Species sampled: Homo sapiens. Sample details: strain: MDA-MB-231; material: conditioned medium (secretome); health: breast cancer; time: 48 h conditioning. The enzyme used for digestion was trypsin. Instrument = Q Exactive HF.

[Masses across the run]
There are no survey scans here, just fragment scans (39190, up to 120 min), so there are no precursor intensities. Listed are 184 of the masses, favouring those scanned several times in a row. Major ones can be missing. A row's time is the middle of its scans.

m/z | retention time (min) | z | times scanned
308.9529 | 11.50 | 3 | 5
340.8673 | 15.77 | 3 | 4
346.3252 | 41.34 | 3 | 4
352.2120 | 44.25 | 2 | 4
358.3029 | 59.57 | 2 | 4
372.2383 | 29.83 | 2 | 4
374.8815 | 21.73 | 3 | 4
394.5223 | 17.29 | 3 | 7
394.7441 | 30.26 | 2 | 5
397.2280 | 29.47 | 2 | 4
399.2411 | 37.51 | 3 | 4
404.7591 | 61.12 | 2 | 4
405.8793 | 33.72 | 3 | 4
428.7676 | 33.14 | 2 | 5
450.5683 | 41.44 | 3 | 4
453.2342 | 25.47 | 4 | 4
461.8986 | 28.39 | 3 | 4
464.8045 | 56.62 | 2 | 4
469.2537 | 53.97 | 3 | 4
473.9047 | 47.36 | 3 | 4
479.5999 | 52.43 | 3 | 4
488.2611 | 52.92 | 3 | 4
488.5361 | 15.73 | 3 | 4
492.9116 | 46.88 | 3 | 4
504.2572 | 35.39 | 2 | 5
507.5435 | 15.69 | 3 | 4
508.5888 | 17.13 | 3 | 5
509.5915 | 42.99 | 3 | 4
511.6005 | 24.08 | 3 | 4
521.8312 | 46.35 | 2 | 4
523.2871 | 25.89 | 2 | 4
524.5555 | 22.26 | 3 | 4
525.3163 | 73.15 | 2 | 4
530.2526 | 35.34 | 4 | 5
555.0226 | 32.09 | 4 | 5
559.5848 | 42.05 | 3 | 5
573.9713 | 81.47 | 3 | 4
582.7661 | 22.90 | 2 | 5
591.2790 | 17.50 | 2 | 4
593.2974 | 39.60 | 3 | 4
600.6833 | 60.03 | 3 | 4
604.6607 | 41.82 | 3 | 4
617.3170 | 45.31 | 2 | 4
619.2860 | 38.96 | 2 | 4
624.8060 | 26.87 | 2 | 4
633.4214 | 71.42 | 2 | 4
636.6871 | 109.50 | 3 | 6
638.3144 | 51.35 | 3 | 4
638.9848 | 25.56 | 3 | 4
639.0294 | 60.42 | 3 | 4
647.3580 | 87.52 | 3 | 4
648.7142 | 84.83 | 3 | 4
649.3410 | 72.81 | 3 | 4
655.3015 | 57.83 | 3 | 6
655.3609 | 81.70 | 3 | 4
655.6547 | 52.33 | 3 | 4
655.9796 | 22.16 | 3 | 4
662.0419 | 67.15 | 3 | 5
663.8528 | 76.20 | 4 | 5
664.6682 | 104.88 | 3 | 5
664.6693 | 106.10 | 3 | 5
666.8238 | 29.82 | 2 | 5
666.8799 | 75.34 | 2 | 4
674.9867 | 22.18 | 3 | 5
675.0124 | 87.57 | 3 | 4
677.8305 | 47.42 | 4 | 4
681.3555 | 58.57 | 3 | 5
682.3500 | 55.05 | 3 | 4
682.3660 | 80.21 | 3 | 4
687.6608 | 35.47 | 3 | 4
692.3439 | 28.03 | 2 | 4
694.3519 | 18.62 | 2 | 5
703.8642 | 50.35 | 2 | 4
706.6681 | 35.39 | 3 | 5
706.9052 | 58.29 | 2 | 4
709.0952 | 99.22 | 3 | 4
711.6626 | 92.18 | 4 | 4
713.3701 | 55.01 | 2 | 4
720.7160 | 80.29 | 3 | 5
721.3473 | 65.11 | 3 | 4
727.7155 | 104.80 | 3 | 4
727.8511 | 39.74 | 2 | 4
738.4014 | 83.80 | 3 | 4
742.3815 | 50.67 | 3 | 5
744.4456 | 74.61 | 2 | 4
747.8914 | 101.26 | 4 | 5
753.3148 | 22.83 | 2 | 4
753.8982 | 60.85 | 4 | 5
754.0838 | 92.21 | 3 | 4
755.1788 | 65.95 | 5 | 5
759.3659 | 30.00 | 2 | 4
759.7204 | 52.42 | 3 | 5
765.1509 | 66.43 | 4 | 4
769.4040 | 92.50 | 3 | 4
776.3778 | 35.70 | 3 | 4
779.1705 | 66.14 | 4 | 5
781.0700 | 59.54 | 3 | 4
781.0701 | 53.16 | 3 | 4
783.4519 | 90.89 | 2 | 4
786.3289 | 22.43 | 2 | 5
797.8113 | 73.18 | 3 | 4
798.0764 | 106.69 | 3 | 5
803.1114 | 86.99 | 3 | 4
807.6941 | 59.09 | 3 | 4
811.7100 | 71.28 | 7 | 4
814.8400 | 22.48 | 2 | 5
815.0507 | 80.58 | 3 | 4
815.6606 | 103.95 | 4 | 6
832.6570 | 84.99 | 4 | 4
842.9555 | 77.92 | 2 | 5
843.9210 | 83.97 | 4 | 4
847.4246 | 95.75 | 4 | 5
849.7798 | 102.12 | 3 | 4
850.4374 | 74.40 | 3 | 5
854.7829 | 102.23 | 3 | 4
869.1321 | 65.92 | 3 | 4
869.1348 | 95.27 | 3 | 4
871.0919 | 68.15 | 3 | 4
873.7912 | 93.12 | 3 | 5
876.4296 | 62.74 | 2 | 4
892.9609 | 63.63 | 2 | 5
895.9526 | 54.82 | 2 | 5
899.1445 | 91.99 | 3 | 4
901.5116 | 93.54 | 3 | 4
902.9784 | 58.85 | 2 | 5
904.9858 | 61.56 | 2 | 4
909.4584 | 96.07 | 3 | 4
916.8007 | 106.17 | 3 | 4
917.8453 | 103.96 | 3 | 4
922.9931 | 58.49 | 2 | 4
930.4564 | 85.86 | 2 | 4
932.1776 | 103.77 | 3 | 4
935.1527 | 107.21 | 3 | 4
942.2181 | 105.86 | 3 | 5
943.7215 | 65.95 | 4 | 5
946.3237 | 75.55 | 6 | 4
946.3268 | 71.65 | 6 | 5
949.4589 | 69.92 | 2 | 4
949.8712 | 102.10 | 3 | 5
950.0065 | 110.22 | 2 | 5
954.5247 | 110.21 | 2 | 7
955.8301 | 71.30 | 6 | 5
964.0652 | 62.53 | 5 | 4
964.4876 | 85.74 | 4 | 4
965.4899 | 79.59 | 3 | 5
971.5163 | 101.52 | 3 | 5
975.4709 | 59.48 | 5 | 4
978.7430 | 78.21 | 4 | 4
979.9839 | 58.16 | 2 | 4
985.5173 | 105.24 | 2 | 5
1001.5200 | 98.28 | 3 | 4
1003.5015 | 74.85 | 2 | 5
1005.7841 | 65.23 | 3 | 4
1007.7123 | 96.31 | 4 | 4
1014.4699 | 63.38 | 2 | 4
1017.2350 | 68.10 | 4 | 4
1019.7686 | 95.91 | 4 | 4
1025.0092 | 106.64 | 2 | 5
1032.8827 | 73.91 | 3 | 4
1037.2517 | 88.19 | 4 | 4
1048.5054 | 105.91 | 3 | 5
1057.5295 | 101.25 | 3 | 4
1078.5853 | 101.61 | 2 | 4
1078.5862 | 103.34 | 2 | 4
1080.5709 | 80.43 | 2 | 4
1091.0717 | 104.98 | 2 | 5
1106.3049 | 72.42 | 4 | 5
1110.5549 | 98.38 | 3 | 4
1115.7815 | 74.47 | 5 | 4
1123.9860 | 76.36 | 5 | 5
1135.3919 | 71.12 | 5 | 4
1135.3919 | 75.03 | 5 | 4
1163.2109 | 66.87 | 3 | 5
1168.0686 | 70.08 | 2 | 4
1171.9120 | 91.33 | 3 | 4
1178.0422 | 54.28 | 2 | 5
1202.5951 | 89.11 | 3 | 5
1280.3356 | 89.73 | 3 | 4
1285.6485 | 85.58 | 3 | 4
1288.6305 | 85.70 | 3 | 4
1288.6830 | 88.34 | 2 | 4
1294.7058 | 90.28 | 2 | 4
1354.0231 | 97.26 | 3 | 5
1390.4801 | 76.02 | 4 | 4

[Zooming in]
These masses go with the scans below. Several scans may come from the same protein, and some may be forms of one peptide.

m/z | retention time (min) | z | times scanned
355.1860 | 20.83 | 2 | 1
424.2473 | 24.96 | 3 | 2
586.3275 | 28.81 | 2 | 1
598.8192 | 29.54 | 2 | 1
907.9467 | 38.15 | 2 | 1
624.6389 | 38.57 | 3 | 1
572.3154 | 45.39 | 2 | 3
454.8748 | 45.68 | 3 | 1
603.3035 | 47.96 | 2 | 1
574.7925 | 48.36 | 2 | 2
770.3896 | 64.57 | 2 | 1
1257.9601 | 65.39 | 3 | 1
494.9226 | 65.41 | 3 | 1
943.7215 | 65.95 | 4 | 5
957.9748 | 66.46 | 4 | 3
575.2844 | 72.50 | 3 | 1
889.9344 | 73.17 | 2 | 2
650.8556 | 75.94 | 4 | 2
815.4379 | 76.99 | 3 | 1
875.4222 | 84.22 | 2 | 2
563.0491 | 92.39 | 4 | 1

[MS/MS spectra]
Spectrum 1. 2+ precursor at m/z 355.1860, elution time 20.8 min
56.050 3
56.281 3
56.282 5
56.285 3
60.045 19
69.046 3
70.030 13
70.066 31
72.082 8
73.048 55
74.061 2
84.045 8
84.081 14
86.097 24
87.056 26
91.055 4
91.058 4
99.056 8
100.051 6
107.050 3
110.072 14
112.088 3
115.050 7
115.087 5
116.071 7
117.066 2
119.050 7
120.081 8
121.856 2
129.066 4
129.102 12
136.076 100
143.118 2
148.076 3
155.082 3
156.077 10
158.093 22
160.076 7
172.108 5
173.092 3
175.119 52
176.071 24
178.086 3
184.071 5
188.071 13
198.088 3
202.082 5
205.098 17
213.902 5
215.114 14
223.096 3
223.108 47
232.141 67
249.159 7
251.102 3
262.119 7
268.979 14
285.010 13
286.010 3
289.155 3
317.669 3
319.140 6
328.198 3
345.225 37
Fragment annotation:
y1 175.12
y2 232.14
y3 345.23
b2 115.05
b3 202.08
y1-NH3 158.09
y2-NH3 215.11
y3-NH3 328.20
y5-H2O++ 289.16
y6-H2O++ 317.67
b3-H2O 184.07
a2 87.06
internal SY-CO 223.11
internal SY 251.10
imm S 60.05
imm L/I 86.10
imm R-NH3 112.09
imm Y 136.08
Proposed peptide: GGSYLGR (90%)

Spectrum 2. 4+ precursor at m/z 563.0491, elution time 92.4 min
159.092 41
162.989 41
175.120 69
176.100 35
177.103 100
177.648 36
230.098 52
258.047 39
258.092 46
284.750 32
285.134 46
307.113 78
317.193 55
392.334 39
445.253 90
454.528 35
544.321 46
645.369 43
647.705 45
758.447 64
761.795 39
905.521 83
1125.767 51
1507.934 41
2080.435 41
Fragment annotation:
y1 175.12
y3 317.19
y4 445.25
y5 544.32
y6 645.37
y7 758.45
y8 905.52
a2 177.10
internal PC(cam)-CO 230.10
internal PC(cam) 258.09
internal FH 285.13
imm W 159.09
Proposed peptide: GFPC(cam)SLWVLFHFLTVQAAR (90%)

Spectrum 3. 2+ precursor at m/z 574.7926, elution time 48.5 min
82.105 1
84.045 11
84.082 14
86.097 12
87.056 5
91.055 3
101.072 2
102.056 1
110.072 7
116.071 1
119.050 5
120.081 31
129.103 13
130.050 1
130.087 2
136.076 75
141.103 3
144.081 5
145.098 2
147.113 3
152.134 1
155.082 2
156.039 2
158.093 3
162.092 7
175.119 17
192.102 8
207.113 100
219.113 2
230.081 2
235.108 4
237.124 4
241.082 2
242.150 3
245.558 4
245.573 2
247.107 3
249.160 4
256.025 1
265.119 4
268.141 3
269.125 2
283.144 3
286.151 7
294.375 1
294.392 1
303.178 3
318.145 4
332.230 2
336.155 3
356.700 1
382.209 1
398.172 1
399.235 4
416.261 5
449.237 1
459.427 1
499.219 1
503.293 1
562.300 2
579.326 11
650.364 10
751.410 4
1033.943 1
Fragment annotation:
y1 175.12
y2 303.18
y3 416.26
y4 579.33
y5 650.36
y6 751.41
b2 235.11
b3 398.17
b4 499.22
y1-NH3 158.09
y2-NH3 286.15
y3-NH3 399.24
y4-NH3 562.30
a2 207.11
internal YT-CO 237.12
internal LQ 242.15
internal YT-H2O 247.11
internal YT 265.12
internal YTA-H2O 318.15
internal YTA 336.16
internal TAYL 449.24
imm Q-NH3 84.05
imm L/I 86.10
imm Q 101.07
imm F 120.08
imm Y 136.08
Proposed peptide: SFYTAYLQR (99%)

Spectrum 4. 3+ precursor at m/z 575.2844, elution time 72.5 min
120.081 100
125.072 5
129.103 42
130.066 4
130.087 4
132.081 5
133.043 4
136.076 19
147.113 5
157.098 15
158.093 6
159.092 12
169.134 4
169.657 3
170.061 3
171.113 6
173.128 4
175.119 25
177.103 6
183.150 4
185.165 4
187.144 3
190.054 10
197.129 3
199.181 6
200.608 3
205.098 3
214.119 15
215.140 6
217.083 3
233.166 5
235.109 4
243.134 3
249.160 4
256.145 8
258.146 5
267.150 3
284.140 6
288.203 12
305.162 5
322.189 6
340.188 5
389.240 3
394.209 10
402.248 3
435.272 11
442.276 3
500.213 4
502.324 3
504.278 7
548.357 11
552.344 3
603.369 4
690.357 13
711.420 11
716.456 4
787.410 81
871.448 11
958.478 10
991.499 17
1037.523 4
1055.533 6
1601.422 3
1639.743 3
Fragment annotation:
y1 175.12
y2 322.19
y3 435.27
y4 548.36
y5 711.42
y6 871.45
y7 958.48
y8 1055.53
b2 205.10
y1-NH3 158.09
y2-NH3 305.16
y8-H2O 1037.52
a2 177.10
internal GVT 258.15
imm F 120.08
imm C(cam) 133.04
imm Y 136.08
Proposed peptide: FGVTDFPSC(cam)YLLFR picked at isotope +2 (99%)

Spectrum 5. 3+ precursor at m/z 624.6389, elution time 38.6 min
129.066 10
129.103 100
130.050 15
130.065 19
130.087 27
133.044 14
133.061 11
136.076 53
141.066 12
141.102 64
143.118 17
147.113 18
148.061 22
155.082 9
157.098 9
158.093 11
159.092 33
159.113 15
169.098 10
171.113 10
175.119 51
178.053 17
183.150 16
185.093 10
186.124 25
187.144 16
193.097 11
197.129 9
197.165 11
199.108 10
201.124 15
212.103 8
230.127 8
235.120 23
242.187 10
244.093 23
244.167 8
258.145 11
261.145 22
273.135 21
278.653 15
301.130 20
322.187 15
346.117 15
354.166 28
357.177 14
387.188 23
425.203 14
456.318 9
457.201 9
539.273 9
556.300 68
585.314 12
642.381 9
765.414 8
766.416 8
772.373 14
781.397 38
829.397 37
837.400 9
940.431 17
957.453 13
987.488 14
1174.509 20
Fragment annotation:
y1 175.12
y2 322.19
y3++ 230.13
y4 556.30
y4++ 278.65
y6 772.37
y7 829.40
y8 957.45
y10 1174.51
b1 186.12
b4 585.31
y1-NH3 158.09
y4-NH3 539.27
y8-NH3 940.43
internal GC(cam)Q 346.12
imm C(cam) 133.04
imm W 159.09
Proposed peptide: (cam)-KVNWIGC(cam)QGSEPHFR (70%) / K(cam)VNWIGC(cam)QGSEPHFR (15%)

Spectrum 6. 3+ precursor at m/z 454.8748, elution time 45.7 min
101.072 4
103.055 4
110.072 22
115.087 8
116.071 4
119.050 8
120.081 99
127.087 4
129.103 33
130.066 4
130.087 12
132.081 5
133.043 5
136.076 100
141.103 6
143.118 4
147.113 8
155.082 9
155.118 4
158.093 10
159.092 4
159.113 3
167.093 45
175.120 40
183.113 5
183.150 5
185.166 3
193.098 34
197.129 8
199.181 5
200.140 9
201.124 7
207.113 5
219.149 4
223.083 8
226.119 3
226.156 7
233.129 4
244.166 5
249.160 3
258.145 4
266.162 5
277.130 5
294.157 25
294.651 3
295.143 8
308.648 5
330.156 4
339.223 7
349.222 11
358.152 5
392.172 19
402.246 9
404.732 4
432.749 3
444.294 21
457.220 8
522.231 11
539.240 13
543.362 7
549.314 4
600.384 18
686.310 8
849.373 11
Fragment annotation:
y1 175.12
y3 392.17
y4 539.24
y5 686.31
y6 849.37
y7++ 522.23
y1-NH3 158.09
a2 193.10
internal VH(cam)-CO 266.16
internal VH(cam) 294.16
internal FF 295.14
internal H(cam)Y-CO 330.16
internal H(cam)Y 358.15
internal YVH(cam) 457.22
imm H 110.07
imm F 120.08
imm C(cam) 133.04
imm Y 136.08
Proposed peptide: GYVH(cam)YFFGC(cam)R (70%)

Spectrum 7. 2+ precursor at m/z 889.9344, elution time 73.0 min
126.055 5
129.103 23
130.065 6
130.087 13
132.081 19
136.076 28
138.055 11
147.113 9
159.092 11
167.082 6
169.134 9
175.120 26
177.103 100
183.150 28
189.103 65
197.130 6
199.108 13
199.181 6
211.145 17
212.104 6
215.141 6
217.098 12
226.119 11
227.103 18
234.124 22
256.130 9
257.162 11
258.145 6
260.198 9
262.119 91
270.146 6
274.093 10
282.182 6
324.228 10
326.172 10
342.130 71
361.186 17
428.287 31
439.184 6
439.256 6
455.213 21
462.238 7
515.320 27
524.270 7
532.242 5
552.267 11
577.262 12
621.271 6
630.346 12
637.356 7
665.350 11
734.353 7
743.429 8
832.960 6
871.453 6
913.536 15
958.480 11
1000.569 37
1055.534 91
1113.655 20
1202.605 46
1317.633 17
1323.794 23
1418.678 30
Fragment annotation:
y1 175.12
y6 871.45
y7 958.48
y8 1055.53
y9 1202.61
y10 1317.63
y11 1418.68
b2 262.12
b3 361.19
b4 462.24
b5 577.26
a1 177.10
a2 234.12
internal GVT 258.15
internal PSC(cam)YL 621.27
internal PSC(cam)YLL 734.35
imm Y 136.08
Proposed peptide: (cam)-FGVTDFPSC(cam)YLLFR (70%)

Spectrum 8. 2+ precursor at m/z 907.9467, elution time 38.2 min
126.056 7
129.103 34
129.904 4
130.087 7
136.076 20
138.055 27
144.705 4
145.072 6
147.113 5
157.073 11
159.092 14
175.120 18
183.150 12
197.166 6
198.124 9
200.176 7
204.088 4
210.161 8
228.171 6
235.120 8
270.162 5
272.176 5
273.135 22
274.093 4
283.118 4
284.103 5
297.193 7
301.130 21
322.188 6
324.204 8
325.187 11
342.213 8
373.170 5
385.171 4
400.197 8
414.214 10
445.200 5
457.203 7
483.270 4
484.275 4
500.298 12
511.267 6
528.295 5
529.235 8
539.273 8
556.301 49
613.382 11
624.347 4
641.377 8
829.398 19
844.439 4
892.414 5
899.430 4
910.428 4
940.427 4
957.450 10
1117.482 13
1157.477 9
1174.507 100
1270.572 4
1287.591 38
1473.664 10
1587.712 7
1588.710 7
Fragment annotation:
y1 175.12
y2 322.19
y4 556.30
y7 829.40
y8 957.45
y9 1117.48
y10 1174.51
y11 1287.59
y12 1473.66
y13 1587.71
b2 228.17
b3 342.21
b4 528.30
b5 641.38
y4-NH3 539.27
y8-NH3 940.43
y10-NH3 1157.48
y11-NH3 1270.57
b2-H2O 210.16
b3-H2O 324.20
b3-NH3 325.19
b4-NH3 511.27
b5-NH3 624.35
a2 200.18
a4 500.30
a5 613.38
p-NH3++ 899.43
internal PH 235.12
internal NW-CO 273.14
internal NW 301.13
internal VNW 400.20
internal NWI 414.21
imm W 159.09
y13 M+1 1588.71
Proposed peptide: KVNWIGC(cam)QGSEPHFR (99%)

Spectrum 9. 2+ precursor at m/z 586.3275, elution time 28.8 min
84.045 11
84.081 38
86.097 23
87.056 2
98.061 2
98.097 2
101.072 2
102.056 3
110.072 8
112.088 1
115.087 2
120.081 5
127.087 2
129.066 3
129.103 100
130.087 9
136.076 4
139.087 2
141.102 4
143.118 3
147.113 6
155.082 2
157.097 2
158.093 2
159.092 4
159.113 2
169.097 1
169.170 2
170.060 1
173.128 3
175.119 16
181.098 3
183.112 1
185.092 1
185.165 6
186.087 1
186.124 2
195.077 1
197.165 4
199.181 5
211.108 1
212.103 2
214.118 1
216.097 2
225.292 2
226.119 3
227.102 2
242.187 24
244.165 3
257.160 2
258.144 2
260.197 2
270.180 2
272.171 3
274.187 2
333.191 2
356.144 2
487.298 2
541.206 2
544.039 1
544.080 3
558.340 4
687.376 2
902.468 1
Fragment annotation:
y1 175.12
y2 274.19
y4 487.30
y5 558.34
y6 687.38
y8 902.47
b1 157.10
b2 270.18
y1-NH3 158.09
y2-NH3 257.16
a1 129.10
a2 242.19
internal AN 186.09
internal NV-CO 186.12
internal NV 214.12
internal NT 216.10
imm E-H2O 84.05
imm L/I 86.10
imm N 87.06
imm E 102.06
imm R-NH3 112.09
Proposed peptide: (cam)-VLNTEANVVR (75%)

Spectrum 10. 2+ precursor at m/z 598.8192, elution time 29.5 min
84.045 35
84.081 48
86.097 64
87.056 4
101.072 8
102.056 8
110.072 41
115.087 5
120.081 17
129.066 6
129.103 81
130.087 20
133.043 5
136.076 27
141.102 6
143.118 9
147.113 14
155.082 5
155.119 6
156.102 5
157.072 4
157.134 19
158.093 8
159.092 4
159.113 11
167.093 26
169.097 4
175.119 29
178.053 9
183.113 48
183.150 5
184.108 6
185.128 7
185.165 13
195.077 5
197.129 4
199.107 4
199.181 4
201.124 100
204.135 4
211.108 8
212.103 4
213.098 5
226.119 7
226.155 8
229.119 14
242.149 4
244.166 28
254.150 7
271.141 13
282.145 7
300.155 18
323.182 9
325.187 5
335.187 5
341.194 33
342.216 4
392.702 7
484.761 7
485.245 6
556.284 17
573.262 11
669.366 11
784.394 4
Fragment annotation:
y1 147.11
y2 341.19
y4 556.28
y5 669.37
y5++ 335.19
y6 784.39
y6++ 392.70
y8++ 484.76
b2 229.12
b3 300.16
y1-H2O 129.10
y1-NH3 130.09
y2-H2O 323.18
b2-H2O 211.11
b3-H2O 282.15
a1 102.06
a2 201.12
imm E-H2O 84.05
imm K-NH3 84.08
imm L/I 86.10
imm Q 101.07
imm H 110.07
Proposed peptide: EVALDLSQH(cam)K (75%)

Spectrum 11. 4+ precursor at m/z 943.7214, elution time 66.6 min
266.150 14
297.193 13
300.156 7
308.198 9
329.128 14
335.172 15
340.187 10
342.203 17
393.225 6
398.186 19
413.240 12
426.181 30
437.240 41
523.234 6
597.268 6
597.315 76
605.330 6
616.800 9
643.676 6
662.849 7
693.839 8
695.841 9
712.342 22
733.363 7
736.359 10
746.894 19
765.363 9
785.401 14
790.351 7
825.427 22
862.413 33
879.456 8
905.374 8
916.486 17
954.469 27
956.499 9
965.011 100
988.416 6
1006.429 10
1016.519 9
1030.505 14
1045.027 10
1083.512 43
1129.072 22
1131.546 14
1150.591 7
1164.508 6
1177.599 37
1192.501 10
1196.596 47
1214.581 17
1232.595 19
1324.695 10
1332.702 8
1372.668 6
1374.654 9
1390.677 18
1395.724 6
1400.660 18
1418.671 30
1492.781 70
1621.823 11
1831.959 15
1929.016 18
Fragment annotation:
y3 393.23
y5 597.32
y6 712.34
y7 825.43
y8 954.47
y9 1083.51
y10 1196.60
y11 1324.70
y11++ 662.85
y12 1395.72
y13 1492.78
y13++ 746.89
y14 1621.82
y16 1831.96
y16++ 916.49
y17 1929.02
y17++ 965.01
y17+++ 643.68
y18++ 1045.03
y20++ 1129.07
y21++ 1177.60
y21+++ 785.40
b3 342.20
b4 413.24
b8 879.46
b9 1016.52
b10 1131.55
b11 1232.60
b11++ 616.80
b12 1418.67
y17-NH3++ 956.50
b11-H2O 1214.58
b12-H2O 1400.66
a12 1390.68
internal PPA 266.15
internal PAK 297.19
internal IDA 300.16
internal PPL 308.20
internal PAC(cam) 329.13
internal PLE 340.19
internal PPAC(cam) 426.18
internal PPLE 437.24
internal PPAC(cam)P 523.23
internal PPLEPA 605.33
Proposed peptide: LIDALESHHDTWPPAC(cam)PPLEPAKLEEIDGFFAR (99%)

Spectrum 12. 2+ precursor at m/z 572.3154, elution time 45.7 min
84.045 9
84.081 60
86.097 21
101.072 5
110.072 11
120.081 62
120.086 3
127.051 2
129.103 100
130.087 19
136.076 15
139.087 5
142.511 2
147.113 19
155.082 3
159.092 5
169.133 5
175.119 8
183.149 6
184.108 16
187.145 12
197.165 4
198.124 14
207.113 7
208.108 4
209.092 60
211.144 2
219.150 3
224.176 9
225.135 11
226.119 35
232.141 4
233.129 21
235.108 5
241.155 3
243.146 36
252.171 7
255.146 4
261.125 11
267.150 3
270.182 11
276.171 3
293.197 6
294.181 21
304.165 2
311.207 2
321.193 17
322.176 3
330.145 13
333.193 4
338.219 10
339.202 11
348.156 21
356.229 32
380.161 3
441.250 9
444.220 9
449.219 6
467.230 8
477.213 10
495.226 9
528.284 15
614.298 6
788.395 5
Fragment annotation:
y1 147.11
y2 294.18
y3 441.25
y4 528.28
y6 788.40
b2 243.15
b3 356.23
y1-H2O 129.10
y1-NH3 130.09
y2-H2O 276.17
b2-H2O 225.14
b2-NH3 226.12
b3-H2O 338.22
b3-NH3 339.20
internal PYS-H2O 330.15
internal PYS 348.16
internal PYSF 495.23
imm K-NH3 84.08
imm L/I 86.10
imm F 120.08
imm Y 136.08
Proposed peptide: NKIPYSFFK (99%)

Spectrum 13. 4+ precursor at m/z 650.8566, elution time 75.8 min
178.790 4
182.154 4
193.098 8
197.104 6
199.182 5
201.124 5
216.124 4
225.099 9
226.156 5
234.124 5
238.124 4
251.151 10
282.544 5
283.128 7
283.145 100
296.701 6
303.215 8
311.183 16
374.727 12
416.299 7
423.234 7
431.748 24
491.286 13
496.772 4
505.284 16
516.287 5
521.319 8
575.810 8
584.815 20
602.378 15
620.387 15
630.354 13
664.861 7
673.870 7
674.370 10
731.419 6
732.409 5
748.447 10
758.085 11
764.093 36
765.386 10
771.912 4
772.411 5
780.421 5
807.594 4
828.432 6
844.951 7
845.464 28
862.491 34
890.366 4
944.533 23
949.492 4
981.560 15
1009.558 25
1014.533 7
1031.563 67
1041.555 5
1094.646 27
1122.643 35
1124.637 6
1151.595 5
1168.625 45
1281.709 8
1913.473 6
Fragment annotation:
y2 303.22
y3 416.30
y4 602.38
y5 731.42
y6 845.46
y6++ 423.23
y7 944.53
y8 1031.56
y8++ 516.29
y9 1168.63
y9++ 584.82
y10 1281.71
y12++ 771.91
y19+++ 764.09
y6-NH3 828.43
y8-NH3 1014.53
y9-NH3 1151.60
y9-H2O++ 575.81
b9-NH3 1041.56
a2 283.15
internal HS-CO 197.10
internal HS 225.10
internal LH 251.15
internal PGR 311.18
internal PGRPL 521.32
internal PGRPLV 620.39
y12++ M+1 772.41
Proposed peptide: YFPGRPLVQNFLHSVNEWLKR (99%)

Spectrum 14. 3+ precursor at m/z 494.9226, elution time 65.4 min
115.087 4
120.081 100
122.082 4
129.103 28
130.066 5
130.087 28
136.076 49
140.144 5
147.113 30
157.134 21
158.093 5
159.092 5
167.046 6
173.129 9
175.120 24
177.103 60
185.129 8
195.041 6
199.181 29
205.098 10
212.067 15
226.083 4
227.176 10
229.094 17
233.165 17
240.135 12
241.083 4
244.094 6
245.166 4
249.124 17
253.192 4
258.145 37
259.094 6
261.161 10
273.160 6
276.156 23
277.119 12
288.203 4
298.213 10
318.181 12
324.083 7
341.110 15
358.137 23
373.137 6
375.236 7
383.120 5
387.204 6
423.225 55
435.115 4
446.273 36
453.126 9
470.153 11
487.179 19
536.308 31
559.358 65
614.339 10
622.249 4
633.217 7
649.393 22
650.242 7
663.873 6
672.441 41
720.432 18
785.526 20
Fragment annotation:
y1 147.11
y2 276.16
y3 423.23
y4 536.31
y5 649.39
y6 720.43
b2 229.09
b3 358.14
b4 487.18
b5 650.24
y1-H2O 129.10
y1-NH3 130.09
y2-H2O 258.15
b2-NH3 212.07
b3-NH3 341.11
b4-NH3 470.15
b5-NH3 633.22
a5 622.25
internal LA-CO 157.13
internal LA 185.13
internal LI-CO 199.18
internal NE-H2O 226.08
internal LI 227.18
internal IF-CO 233.17
internal EE-H2O 241.08
internal NE 244.09
internal FE-CO 249.12
internal EE 259.09
internal IF 261.16
internal FE 277.12
internal LAL 298.21
internal NEE 373.14
imm F 120.08
imm Y 136.08
Proposed peptide: NNEEYLALIFEK (99%)
Probable co-eluting peptide: GFLLLASLR, 2+, precursor 495.31. Ions: y1 175.12, b2 205.10, y2 288.20, b3 318.18, y3 375.24, y4 446.27, y5 559.36, y6 672.44, y7 785.53

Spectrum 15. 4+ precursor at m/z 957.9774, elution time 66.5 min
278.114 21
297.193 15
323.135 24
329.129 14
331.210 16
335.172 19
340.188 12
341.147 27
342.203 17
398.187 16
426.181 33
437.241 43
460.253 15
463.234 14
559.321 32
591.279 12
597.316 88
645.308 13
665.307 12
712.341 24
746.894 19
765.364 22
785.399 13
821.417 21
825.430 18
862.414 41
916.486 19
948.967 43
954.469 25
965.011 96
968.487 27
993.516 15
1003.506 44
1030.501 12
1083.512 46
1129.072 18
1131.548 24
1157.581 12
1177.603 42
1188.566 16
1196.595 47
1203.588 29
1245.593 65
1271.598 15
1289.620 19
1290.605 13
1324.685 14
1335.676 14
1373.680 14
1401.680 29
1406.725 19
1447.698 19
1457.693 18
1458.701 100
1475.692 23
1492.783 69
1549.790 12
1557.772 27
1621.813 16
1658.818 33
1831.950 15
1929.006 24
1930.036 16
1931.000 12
Fragment annotation:
y5 597.32
y6 712.34
y7 825.43
y8 954.47
y9 1083.51
y10 1196.60
y11 1324.69
y13 1492.78
y13++ 746.89
y14 1621.81
y16 1831.95
y16++ 916.49
y17 1929.01
y17++ 965.01
y20++ 1129.07
y21++ 1177.60
y21+++ 785.40
b3 342.20
b10 1188.57
b11 1289.62
b11++ 645.31
b12 1475.69
b24++ 1373.68
b11-H2O 1271.60
b12-H2O 1457.69
a12 1447.70
internal PAK 297.19
internal PAC(cam) 329.13
internal PLE 340.19
internal PPAC(cam) 426.18
internal PPLE 437.24
Proposed peptide: LIDALESH(cam)HDTWPPAC(cam)PPLEPAKLEEIDGFFAR (30%) / LIDALESHH(cam)DTWPPAC(cam)PPLEPAKLEEIDGFFAR (30%) / LIDALE(cam)SHHDTWPPAC(cam)PPLEPAKLEEIDGFFAR (5%) / LIDALESHHD(cam)TWPPAC(cam)PPLEPAKLEEIDGFFAR (5%)

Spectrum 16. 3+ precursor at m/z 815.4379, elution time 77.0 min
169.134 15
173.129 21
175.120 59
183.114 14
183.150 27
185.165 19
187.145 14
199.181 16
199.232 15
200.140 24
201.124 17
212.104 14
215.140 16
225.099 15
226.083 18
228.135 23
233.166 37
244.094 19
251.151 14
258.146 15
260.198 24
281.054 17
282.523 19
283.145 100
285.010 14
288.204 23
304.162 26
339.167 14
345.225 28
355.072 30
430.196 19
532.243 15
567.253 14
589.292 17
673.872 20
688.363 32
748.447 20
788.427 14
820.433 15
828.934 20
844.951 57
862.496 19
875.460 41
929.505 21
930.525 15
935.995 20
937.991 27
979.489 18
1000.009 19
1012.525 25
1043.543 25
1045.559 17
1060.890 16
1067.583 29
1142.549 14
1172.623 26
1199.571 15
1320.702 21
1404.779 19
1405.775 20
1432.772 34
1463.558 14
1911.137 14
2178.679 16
Compared with scan 13, the neutral mass is about 156.11 Da lighter. Moved by the same mass: scan 13's y3 to 260.20 (y2 here), y7 to 788.43 (y6 here), y8 to 875.46 (y7 here), y9 to 1012.53 (y8 here).
Fragment annotation:
y2 260.20
y6 788.43
y7 875.46
y8 1012.53
y18++ 1067.58
b8 930.53
b10 1172.62
b12 1432.77
b14++ 828.93
b17++ 1000.01
b14-NH3++ 820.43
a2 283.15
a12 1404.78
internal SVNE 430.20
a12 M+1 1405.78
Proposed peptide: YFPGRPLVQNFLHSVNEWLK (90%)

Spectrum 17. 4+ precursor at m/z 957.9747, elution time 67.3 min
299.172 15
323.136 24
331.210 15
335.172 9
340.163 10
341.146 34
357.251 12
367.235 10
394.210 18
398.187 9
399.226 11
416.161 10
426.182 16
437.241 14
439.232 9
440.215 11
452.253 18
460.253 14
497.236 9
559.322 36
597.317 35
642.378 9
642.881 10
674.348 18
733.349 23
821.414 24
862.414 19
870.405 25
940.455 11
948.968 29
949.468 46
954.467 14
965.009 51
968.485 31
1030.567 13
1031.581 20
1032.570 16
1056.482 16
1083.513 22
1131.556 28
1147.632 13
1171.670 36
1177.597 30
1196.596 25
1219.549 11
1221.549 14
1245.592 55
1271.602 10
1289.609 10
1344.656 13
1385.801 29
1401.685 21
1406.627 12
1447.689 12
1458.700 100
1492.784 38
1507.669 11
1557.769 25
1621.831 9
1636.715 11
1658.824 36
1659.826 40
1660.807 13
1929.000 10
Fragment annotation:
y5 597.32
y8 954.47
y9 1083.51
y10 1196.60
y13 1492.78
y14 1621.83
y17 1929.00
y17++ 965.01
y21++ 1177.60
b3 399.23
b11 1289.61
b4-H2O 452.25
b11-H2O 1271.60
internal PPAC(cam) 426.18
internal PPLE 437.24
Proposed peptide: LID(cam)ALESHHDTWPPAC(cam)PPLEPAKLEEIDGFFAR (20%) / (cam)-LIDALESHHDTWPPAC(cam)PPLEPAKLEEIDGFFAR (5%)

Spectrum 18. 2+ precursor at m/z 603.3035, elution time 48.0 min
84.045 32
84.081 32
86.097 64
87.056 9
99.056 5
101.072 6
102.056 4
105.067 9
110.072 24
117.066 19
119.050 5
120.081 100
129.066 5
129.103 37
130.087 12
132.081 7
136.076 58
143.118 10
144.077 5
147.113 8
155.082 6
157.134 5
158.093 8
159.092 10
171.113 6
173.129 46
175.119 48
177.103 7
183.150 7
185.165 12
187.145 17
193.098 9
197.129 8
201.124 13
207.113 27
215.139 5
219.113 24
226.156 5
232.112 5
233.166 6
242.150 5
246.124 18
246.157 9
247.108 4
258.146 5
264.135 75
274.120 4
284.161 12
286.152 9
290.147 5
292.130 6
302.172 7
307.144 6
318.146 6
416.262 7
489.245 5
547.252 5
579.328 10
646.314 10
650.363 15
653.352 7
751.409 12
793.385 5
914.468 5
Compared with scan 3, the neutral mass is about 57.02 Da heavier. Shared peaks include that scan's y1, y3, y4, y5 and y6. Moved by the same mass: that scan's b2 to 292.13.
Fragment annotation:
y1 175.12
y3 416.26
y4 579.33
y5 650.36
y6 751.41
y7 914.47
b2 292.13
y1-NH3 158.09
y2-NH3 286.15
b2-H2O 274.12
a1 117.07
a2 264.14
internal LQ 242.15
imm Q-NH3 84.05
imm L/I 86.10
imm Q 101.07
imm F 120.08
imm Y 136.08
Proposed peptide: (cam)-SFYTAYLQR (70%)

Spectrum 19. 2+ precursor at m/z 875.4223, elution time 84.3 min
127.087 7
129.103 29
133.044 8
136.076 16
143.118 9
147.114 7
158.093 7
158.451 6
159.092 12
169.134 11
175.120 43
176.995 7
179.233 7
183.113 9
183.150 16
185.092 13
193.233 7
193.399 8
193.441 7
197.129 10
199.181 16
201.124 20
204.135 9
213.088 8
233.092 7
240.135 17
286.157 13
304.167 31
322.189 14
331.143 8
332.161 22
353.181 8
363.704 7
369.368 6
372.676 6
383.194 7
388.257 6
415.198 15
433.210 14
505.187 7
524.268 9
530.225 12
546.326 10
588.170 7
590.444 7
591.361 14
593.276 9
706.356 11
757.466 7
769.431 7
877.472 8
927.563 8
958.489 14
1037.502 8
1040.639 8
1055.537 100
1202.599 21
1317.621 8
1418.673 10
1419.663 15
Fragment annotation:
y1 175.12
y2 322.19
y7 958.49
y8 1055.54
y9 1202.60
y10 1317.62
y11 1418.67
b2 233.09
b3 332.16
b4 433.21
y1-NH3 158.09
b4-H2O 415.20
b5-H2O 530.23
a3 304.17
internal VT-H2O 183.11
internal PS 185.09
internal VT 201.12
imm C(cam) 133.04
imm Y 136.08
Proposed peptide: (fo)-FGVTDFPSC(cam)YLLFR (85%)

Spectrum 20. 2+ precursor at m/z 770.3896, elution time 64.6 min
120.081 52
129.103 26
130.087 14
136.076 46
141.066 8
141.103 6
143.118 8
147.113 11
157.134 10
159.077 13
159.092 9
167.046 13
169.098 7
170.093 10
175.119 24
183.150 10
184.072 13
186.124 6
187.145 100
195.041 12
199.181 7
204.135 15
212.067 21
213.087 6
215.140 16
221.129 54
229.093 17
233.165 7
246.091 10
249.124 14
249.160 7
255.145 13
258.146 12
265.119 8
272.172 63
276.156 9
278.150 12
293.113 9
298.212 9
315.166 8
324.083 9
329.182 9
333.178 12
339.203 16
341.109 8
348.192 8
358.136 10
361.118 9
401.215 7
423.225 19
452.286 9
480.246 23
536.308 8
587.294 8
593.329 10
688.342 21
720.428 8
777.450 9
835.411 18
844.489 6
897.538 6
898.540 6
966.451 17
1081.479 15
Fragment annotation:
y1 147.11
y2 333.18
y3 480.25
y4 593.33
y6 777.45
b2 229.09
b3 358.14
y1-H2O 129.10
y1-NH3 130.09
y2-H2O 315.17
b2-NH3 212.07
b3-NH3 341.11
internal LAL 298.21
internal YLA 348.19
imm F 120.08
imm Y 136.08
Proposed peptide: NNEEYLALIFE(cam)K (40%) / NNEE(cam)YLALIFEK (30%)

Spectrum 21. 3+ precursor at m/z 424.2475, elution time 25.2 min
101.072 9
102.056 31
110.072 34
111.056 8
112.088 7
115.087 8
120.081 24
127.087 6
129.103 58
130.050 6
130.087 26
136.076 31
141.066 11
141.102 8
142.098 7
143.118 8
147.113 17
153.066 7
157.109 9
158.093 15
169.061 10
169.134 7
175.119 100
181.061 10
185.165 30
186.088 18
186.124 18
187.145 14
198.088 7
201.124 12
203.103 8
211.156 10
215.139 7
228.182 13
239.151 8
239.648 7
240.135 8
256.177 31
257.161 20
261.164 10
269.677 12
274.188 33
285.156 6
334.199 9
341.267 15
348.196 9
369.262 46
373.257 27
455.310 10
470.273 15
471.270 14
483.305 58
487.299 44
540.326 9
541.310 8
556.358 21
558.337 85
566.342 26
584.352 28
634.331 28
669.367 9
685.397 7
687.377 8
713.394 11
Fragment annotation:
y1 175.12
y2 274.19
y3 373.26
y4 487.30
y5 558.34
y6 687.38
b2 256.18
b3 369.26
b4 483.31
b5 584.35
b6 713.39
y1-H2O 157.11
y1-NH3 158.09
y2-NH3 257.16
y4-NH3 470.27
y5-NH3 541.31
y6-H2O 669.37
b2-NH3 239.15
b5-H2O 566.34
b6-H2O++ 348.20
a2 228.18
a3 341.27
a4 455.31
a5 556.36
a6 685.40
internal AN 186.09
internal ANV 285.16
imm E 102.06
imm R-NH3 112.09
Proposed peptide: RVLNTEANVVR (99%)

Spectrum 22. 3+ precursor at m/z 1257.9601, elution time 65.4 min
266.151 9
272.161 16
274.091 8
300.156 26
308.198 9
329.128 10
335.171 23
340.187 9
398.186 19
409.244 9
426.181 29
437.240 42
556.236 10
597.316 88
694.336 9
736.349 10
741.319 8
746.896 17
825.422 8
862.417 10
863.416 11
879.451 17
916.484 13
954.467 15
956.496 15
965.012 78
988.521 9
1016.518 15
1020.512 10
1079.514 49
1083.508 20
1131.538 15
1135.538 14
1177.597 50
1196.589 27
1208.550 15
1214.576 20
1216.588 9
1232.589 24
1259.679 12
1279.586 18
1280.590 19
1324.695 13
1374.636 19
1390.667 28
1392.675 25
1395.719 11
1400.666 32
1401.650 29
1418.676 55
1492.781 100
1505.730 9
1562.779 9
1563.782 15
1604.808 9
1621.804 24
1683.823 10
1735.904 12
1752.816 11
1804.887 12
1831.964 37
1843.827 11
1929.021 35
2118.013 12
The same neutral mass as scan 11, in a different charge state. Shared peaks include scan 11's y13, y13++, y14, y16, y16++, y17, y17++ and y21++.
Fragment annotation:
y5 597.32
y7 825.42
y8 954.47
y9 1083.51
y10 1196.59
y11 1324.70
y12 1395.72
y13 1492.78
y13++ 746.90
y14 1621.80
y16 1831.96
y16++ 916.48
y17 1929.02
y17++ 965.01
y21++ 1177.60
b8 879.45
b9 1016.52
b10 1131.54
b11 1232.59
b12 1418.68
b15 1683.82
b16 1843.83
y6-H2O 694.34
y14-NH3 1604.81
y17-NH3++ 956.50
b11-H2O 1214.58
b12-H2O 1400.67
a9 988.52
a12 1390.67
internal PPA 266.15
internal IDA 300.16
internal PPL 308.20
internal PAC(cam) 329.13
internal PLE 340.19
internal PPAC(cam) 426.18
internal PPLE 437.24
Proposed peptide: LIDALESHHDTWPPAC(cam)PPLEPAKLEEIDGFFAR (99%)

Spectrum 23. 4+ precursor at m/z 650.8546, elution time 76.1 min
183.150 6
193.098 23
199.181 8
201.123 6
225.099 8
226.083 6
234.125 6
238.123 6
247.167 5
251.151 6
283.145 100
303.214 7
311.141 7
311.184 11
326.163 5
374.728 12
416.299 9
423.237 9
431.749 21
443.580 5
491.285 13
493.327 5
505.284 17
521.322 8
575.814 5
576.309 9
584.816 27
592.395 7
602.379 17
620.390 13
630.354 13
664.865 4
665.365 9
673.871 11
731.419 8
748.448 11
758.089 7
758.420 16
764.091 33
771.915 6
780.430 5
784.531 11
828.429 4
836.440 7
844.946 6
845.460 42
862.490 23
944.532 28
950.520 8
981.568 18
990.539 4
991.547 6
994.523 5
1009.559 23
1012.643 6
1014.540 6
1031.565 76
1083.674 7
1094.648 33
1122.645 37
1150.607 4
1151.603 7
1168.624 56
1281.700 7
The same precursor as scan 13 and at about the same time. Shared peaks include scan 13's y6++, y7, y8, y9, y9++, y10, y12++ and y19+++.
Fragment annotation:
y2 303.21
y3 416.30
y4 602.38
y5 731.42
y6 845.46
y6++ 423.24
y7 944.53
y8 1031.57
y9 1168.62
y9++ 584.82
y10 1281.70
y12++ 771.92
y16++ 990.54
y19+++ 764.09
b2 311.14
y6-NH3 828.43
y8-NH3 1014.54
y9-H2O 1150.61
y9-NH3 1151.60
y9-H2O++ 575.81
y9-NH3++ 576.31
a2 283.15
internal HS 225.10
internal LH 251.15
internal PGR 311.18
internal PGRPL 521.32
internal PGRPLV 620.39
Proposed peptide: YFPGRPLVQNFLHSVNEWLKR (99%)

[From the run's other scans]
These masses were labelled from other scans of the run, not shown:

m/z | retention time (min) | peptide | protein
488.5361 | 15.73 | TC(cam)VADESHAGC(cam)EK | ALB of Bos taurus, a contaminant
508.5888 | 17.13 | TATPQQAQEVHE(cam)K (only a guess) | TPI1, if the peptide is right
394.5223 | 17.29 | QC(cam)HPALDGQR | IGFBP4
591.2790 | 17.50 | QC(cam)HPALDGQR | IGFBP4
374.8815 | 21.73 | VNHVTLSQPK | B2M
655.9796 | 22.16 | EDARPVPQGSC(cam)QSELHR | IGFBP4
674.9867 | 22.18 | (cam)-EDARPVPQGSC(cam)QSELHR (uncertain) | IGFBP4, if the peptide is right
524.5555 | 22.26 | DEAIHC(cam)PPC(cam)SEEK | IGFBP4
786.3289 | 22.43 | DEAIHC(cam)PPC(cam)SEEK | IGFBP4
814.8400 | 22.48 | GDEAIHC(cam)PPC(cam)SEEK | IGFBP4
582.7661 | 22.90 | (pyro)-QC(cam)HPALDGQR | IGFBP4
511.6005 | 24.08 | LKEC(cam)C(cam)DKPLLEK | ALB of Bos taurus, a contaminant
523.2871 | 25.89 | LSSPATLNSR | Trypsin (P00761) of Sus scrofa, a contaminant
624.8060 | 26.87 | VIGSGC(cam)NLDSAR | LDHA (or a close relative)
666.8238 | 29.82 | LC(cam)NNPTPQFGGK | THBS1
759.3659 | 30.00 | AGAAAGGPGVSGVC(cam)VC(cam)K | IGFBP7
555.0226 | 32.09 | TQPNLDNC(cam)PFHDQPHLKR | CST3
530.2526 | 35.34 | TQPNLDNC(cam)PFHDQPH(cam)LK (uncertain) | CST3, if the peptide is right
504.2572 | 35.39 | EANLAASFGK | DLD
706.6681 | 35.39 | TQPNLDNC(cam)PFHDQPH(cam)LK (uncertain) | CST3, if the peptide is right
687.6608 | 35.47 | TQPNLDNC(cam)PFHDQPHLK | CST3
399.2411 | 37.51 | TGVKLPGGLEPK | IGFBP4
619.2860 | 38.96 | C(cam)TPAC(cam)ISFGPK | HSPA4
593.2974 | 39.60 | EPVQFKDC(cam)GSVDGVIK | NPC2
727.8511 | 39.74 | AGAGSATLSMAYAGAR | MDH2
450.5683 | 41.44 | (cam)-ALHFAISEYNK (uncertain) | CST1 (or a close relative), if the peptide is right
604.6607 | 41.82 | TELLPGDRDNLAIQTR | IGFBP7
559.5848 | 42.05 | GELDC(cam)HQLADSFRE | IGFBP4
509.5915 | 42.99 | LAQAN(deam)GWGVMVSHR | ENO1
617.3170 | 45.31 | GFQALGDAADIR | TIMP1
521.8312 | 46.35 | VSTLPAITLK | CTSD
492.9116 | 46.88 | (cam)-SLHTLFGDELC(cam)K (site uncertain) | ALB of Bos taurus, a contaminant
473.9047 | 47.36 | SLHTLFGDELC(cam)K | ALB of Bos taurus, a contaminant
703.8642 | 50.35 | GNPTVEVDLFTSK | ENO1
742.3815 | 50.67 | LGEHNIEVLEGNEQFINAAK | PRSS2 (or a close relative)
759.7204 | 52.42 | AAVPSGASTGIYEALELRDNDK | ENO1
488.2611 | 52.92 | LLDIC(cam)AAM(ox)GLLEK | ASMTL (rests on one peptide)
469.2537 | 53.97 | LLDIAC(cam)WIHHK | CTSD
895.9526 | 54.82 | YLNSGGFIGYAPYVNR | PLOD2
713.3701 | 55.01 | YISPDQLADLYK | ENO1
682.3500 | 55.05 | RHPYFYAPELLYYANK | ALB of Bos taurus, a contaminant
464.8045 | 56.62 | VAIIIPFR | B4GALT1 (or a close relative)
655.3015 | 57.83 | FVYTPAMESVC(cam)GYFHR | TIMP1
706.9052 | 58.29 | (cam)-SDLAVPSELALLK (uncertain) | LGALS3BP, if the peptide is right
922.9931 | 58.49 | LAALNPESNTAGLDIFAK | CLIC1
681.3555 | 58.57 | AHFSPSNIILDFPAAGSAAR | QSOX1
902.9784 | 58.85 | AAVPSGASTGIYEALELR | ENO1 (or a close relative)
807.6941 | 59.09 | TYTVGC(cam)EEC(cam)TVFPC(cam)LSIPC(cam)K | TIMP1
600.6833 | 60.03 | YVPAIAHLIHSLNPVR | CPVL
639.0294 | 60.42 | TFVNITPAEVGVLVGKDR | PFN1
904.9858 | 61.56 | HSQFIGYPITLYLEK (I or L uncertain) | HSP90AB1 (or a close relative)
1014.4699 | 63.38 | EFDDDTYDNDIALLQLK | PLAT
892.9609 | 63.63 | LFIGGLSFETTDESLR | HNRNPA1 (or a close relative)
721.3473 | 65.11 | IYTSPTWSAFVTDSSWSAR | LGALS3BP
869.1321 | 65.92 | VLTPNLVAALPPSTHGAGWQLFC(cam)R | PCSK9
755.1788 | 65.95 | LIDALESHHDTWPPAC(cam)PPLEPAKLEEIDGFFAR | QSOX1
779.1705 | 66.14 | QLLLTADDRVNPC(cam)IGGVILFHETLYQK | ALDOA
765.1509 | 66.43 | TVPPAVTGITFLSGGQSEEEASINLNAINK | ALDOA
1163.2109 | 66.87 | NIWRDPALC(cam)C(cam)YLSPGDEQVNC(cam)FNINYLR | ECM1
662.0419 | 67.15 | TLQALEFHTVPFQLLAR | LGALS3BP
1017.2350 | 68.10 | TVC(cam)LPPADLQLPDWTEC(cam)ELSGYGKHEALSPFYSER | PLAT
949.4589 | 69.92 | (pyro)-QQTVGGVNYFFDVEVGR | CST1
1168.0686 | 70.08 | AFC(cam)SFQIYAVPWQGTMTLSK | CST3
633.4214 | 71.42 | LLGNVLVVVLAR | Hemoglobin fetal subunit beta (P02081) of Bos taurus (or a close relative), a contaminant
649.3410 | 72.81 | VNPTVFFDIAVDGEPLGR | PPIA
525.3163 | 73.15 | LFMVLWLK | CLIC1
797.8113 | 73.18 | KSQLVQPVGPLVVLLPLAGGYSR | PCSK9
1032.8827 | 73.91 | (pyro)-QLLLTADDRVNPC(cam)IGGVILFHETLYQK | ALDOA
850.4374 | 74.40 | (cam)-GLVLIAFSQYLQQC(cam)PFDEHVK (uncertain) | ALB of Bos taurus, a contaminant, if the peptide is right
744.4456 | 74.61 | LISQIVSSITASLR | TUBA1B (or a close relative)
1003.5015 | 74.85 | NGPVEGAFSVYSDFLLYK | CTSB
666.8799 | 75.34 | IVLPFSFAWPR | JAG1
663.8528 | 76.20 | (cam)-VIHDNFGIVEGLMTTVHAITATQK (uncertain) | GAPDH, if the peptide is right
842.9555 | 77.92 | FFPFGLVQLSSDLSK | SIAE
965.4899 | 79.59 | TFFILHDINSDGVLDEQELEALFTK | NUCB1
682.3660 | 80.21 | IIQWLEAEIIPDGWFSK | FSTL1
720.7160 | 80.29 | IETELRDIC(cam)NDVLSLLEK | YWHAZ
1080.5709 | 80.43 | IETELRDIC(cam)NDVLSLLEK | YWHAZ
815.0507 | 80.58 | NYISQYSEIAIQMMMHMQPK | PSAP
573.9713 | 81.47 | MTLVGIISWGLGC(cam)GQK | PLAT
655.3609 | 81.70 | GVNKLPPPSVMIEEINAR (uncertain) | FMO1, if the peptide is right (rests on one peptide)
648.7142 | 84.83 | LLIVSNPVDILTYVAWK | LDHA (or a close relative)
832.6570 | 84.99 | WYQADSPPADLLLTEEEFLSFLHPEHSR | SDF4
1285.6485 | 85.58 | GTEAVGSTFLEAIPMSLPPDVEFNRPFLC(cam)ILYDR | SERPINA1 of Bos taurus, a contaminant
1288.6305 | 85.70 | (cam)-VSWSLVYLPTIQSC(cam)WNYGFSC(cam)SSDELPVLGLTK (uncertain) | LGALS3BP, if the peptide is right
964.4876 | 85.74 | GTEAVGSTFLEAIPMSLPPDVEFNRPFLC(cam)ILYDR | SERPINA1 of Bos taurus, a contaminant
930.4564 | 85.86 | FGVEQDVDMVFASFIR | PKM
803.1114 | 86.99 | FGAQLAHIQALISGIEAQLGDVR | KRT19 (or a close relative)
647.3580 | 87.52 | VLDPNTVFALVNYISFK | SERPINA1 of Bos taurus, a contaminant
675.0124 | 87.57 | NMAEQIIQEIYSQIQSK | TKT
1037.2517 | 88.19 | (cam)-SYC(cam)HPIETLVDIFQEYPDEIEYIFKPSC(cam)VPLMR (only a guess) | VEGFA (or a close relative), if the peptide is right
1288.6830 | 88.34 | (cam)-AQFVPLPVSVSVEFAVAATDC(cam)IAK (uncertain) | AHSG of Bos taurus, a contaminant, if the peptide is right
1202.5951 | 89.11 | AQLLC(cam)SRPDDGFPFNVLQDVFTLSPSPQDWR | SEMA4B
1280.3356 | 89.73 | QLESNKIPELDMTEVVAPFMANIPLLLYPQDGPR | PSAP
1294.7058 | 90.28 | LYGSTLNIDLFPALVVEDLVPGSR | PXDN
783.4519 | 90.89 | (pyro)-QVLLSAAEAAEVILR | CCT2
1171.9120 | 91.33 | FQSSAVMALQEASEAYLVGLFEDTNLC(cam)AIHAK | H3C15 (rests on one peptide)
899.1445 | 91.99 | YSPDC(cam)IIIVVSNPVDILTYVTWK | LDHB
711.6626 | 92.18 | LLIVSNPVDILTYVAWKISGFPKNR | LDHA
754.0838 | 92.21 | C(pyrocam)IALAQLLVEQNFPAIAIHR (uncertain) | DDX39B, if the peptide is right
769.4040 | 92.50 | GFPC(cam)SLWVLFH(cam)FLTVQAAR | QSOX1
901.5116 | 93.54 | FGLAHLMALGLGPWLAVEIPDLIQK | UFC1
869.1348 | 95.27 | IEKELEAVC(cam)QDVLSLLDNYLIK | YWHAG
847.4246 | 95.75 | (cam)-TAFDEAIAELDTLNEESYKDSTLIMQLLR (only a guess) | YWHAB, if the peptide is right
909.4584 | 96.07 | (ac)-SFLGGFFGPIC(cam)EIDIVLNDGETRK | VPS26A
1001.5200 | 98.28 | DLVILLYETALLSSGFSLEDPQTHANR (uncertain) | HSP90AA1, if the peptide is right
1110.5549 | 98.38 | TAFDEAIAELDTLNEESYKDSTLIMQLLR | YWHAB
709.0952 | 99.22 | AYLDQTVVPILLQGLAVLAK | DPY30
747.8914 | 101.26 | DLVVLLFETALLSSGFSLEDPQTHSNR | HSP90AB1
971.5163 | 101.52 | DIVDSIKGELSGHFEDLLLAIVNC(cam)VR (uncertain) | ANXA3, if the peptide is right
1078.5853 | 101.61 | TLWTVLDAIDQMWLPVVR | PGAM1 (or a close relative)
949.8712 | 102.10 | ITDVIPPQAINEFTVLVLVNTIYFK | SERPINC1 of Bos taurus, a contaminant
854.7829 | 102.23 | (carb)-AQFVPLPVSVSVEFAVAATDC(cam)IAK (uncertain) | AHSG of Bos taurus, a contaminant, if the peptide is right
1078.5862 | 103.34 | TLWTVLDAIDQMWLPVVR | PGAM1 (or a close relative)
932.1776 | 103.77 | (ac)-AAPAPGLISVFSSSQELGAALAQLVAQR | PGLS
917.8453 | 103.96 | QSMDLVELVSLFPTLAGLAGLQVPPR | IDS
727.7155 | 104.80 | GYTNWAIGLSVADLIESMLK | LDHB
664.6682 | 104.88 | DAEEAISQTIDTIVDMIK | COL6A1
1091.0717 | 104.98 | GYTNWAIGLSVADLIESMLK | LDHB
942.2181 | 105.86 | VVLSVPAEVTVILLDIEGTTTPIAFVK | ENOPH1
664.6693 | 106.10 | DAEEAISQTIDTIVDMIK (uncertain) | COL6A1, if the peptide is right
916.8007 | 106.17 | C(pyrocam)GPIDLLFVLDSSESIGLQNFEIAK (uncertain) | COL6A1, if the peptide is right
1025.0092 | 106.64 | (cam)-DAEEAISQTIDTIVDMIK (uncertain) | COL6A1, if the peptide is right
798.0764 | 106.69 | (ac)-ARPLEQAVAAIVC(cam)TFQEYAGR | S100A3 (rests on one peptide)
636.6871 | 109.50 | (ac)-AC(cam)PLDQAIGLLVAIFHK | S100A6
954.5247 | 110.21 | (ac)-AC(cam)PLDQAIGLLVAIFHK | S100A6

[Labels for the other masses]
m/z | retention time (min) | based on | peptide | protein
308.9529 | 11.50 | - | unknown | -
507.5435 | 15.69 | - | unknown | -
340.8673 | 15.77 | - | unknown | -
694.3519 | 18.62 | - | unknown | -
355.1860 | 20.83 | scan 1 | GGSYLGR | QSOX1
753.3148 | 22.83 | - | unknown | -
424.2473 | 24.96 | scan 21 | RVLNTEANVVR | QSOX1
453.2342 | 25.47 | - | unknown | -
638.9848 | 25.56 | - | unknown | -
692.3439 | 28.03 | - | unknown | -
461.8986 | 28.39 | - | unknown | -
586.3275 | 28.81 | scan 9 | (cam)-VLNTEANVVR (uncertain) | QSOX1, if the peptide is right
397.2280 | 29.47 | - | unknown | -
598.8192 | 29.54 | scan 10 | EVALDLSQH(cam)K (uncertain) | QSOX1, if the peptide is right
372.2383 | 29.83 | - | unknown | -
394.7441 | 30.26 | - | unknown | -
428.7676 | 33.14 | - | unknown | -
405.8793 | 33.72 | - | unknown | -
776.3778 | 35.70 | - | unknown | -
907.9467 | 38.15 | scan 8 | KVNWIGC(cam)QGSEPHFR | QSOX1
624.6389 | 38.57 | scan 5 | (cam)-KVNWIGC(cam)QGSEPHFR (site uncertain) | QSOX1
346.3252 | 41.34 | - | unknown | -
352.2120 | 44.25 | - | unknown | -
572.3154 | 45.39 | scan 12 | NKIPYSFFK | QSOX1
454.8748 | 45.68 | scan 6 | GYVH(cam)YFFGC(cam)R (uncertain) | QSOX1, if the peptide is right
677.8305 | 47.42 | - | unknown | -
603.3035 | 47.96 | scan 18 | (cam)-SFYTAYLQR (uncertain) | QSOX1, if the peptide is right
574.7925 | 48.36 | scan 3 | SFYTAYLQR | QSOX1
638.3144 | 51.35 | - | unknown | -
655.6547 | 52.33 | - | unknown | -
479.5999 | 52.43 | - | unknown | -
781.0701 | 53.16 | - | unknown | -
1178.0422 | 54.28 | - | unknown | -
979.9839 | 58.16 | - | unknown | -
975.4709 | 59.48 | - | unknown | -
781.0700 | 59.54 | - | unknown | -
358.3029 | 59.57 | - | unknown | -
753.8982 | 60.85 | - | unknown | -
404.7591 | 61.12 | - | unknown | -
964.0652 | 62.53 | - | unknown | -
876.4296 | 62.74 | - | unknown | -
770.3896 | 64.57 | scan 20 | NNEEYLALIFE(cam)K (only a guess) | QSOX1, if the peptide is right
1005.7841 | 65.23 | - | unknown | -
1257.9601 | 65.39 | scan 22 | LIDALESHHDTWPPAC(cam)PPLEPAKLEEIDGFFAR | QSOX1
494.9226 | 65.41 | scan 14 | NNEEYLALIFEK | QSOX1
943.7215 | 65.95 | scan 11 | LIDALESHHDTWPPAC(cam)PPLEPAKLEEIDGFFAR | QSOX1
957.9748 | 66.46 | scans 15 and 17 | LIDALESH(cam)HDTWPPAC(cam)PPLEPAKLEEIDGFFAR (only a guess) | QSOX1, if the peptide is right
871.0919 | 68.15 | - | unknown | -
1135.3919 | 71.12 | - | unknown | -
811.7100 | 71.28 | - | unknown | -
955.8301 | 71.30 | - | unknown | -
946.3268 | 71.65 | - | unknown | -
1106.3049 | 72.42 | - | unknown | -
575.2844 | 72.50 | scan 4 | FGVTDFPSC(cam)YLLFR picked at isotope +2 | QSOX1
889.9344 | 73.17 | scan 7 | (cam)-FGVTDFPSC(cam)YLLFR (uncertain) | QSOX1, if the peptide is right
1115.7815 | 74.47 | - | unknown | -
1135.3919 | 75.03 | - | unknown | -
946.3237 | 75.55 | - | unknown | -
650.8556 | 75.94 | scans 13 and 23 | YFPGRPLVQNFLHSVNEWLKR | QSOX1
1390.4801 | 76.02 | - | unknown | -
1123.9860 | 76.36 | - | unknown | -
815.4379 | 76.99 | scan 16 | YFPGRPLVQNFLHSVNEWLK | QSOX1
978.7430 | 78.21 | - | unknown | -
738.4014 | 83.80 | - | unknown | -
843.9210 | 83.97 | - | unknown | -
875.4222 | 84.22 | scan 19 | (fo)-FGVTDFPSC(cam)YLLFR | QSOX1
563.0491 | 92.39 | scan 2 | GFPC(cam)SLWVLFHFLTVQAAR | QSOX1
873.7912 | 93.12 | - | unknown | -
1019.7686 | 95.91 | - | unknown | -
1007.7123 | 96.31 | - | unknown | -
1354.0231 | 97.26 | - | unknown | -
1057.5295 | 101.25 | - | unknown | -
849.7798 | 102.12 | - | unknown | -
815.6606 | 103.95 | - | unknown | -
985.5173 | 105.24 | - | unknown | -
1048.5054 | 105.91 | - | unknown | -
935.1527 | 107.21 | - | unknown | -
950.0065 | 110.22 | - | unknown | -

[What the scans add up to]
- Scans 1, 2, 3, 4, 5, 8, 11, 12, 13, 14, 16, 19, 21, 22 and 23: 11 peptides of Sulfhydryl oxidase 1 (QSOX1, O00391). These scans cover residues 150-201, 217-227, 229-242, 257-265, 340-360, 364-372 and 387-420 of its 747 residues. Scans 6, 7, 9, 10, 15, 17, 18 and 20 may belong here too.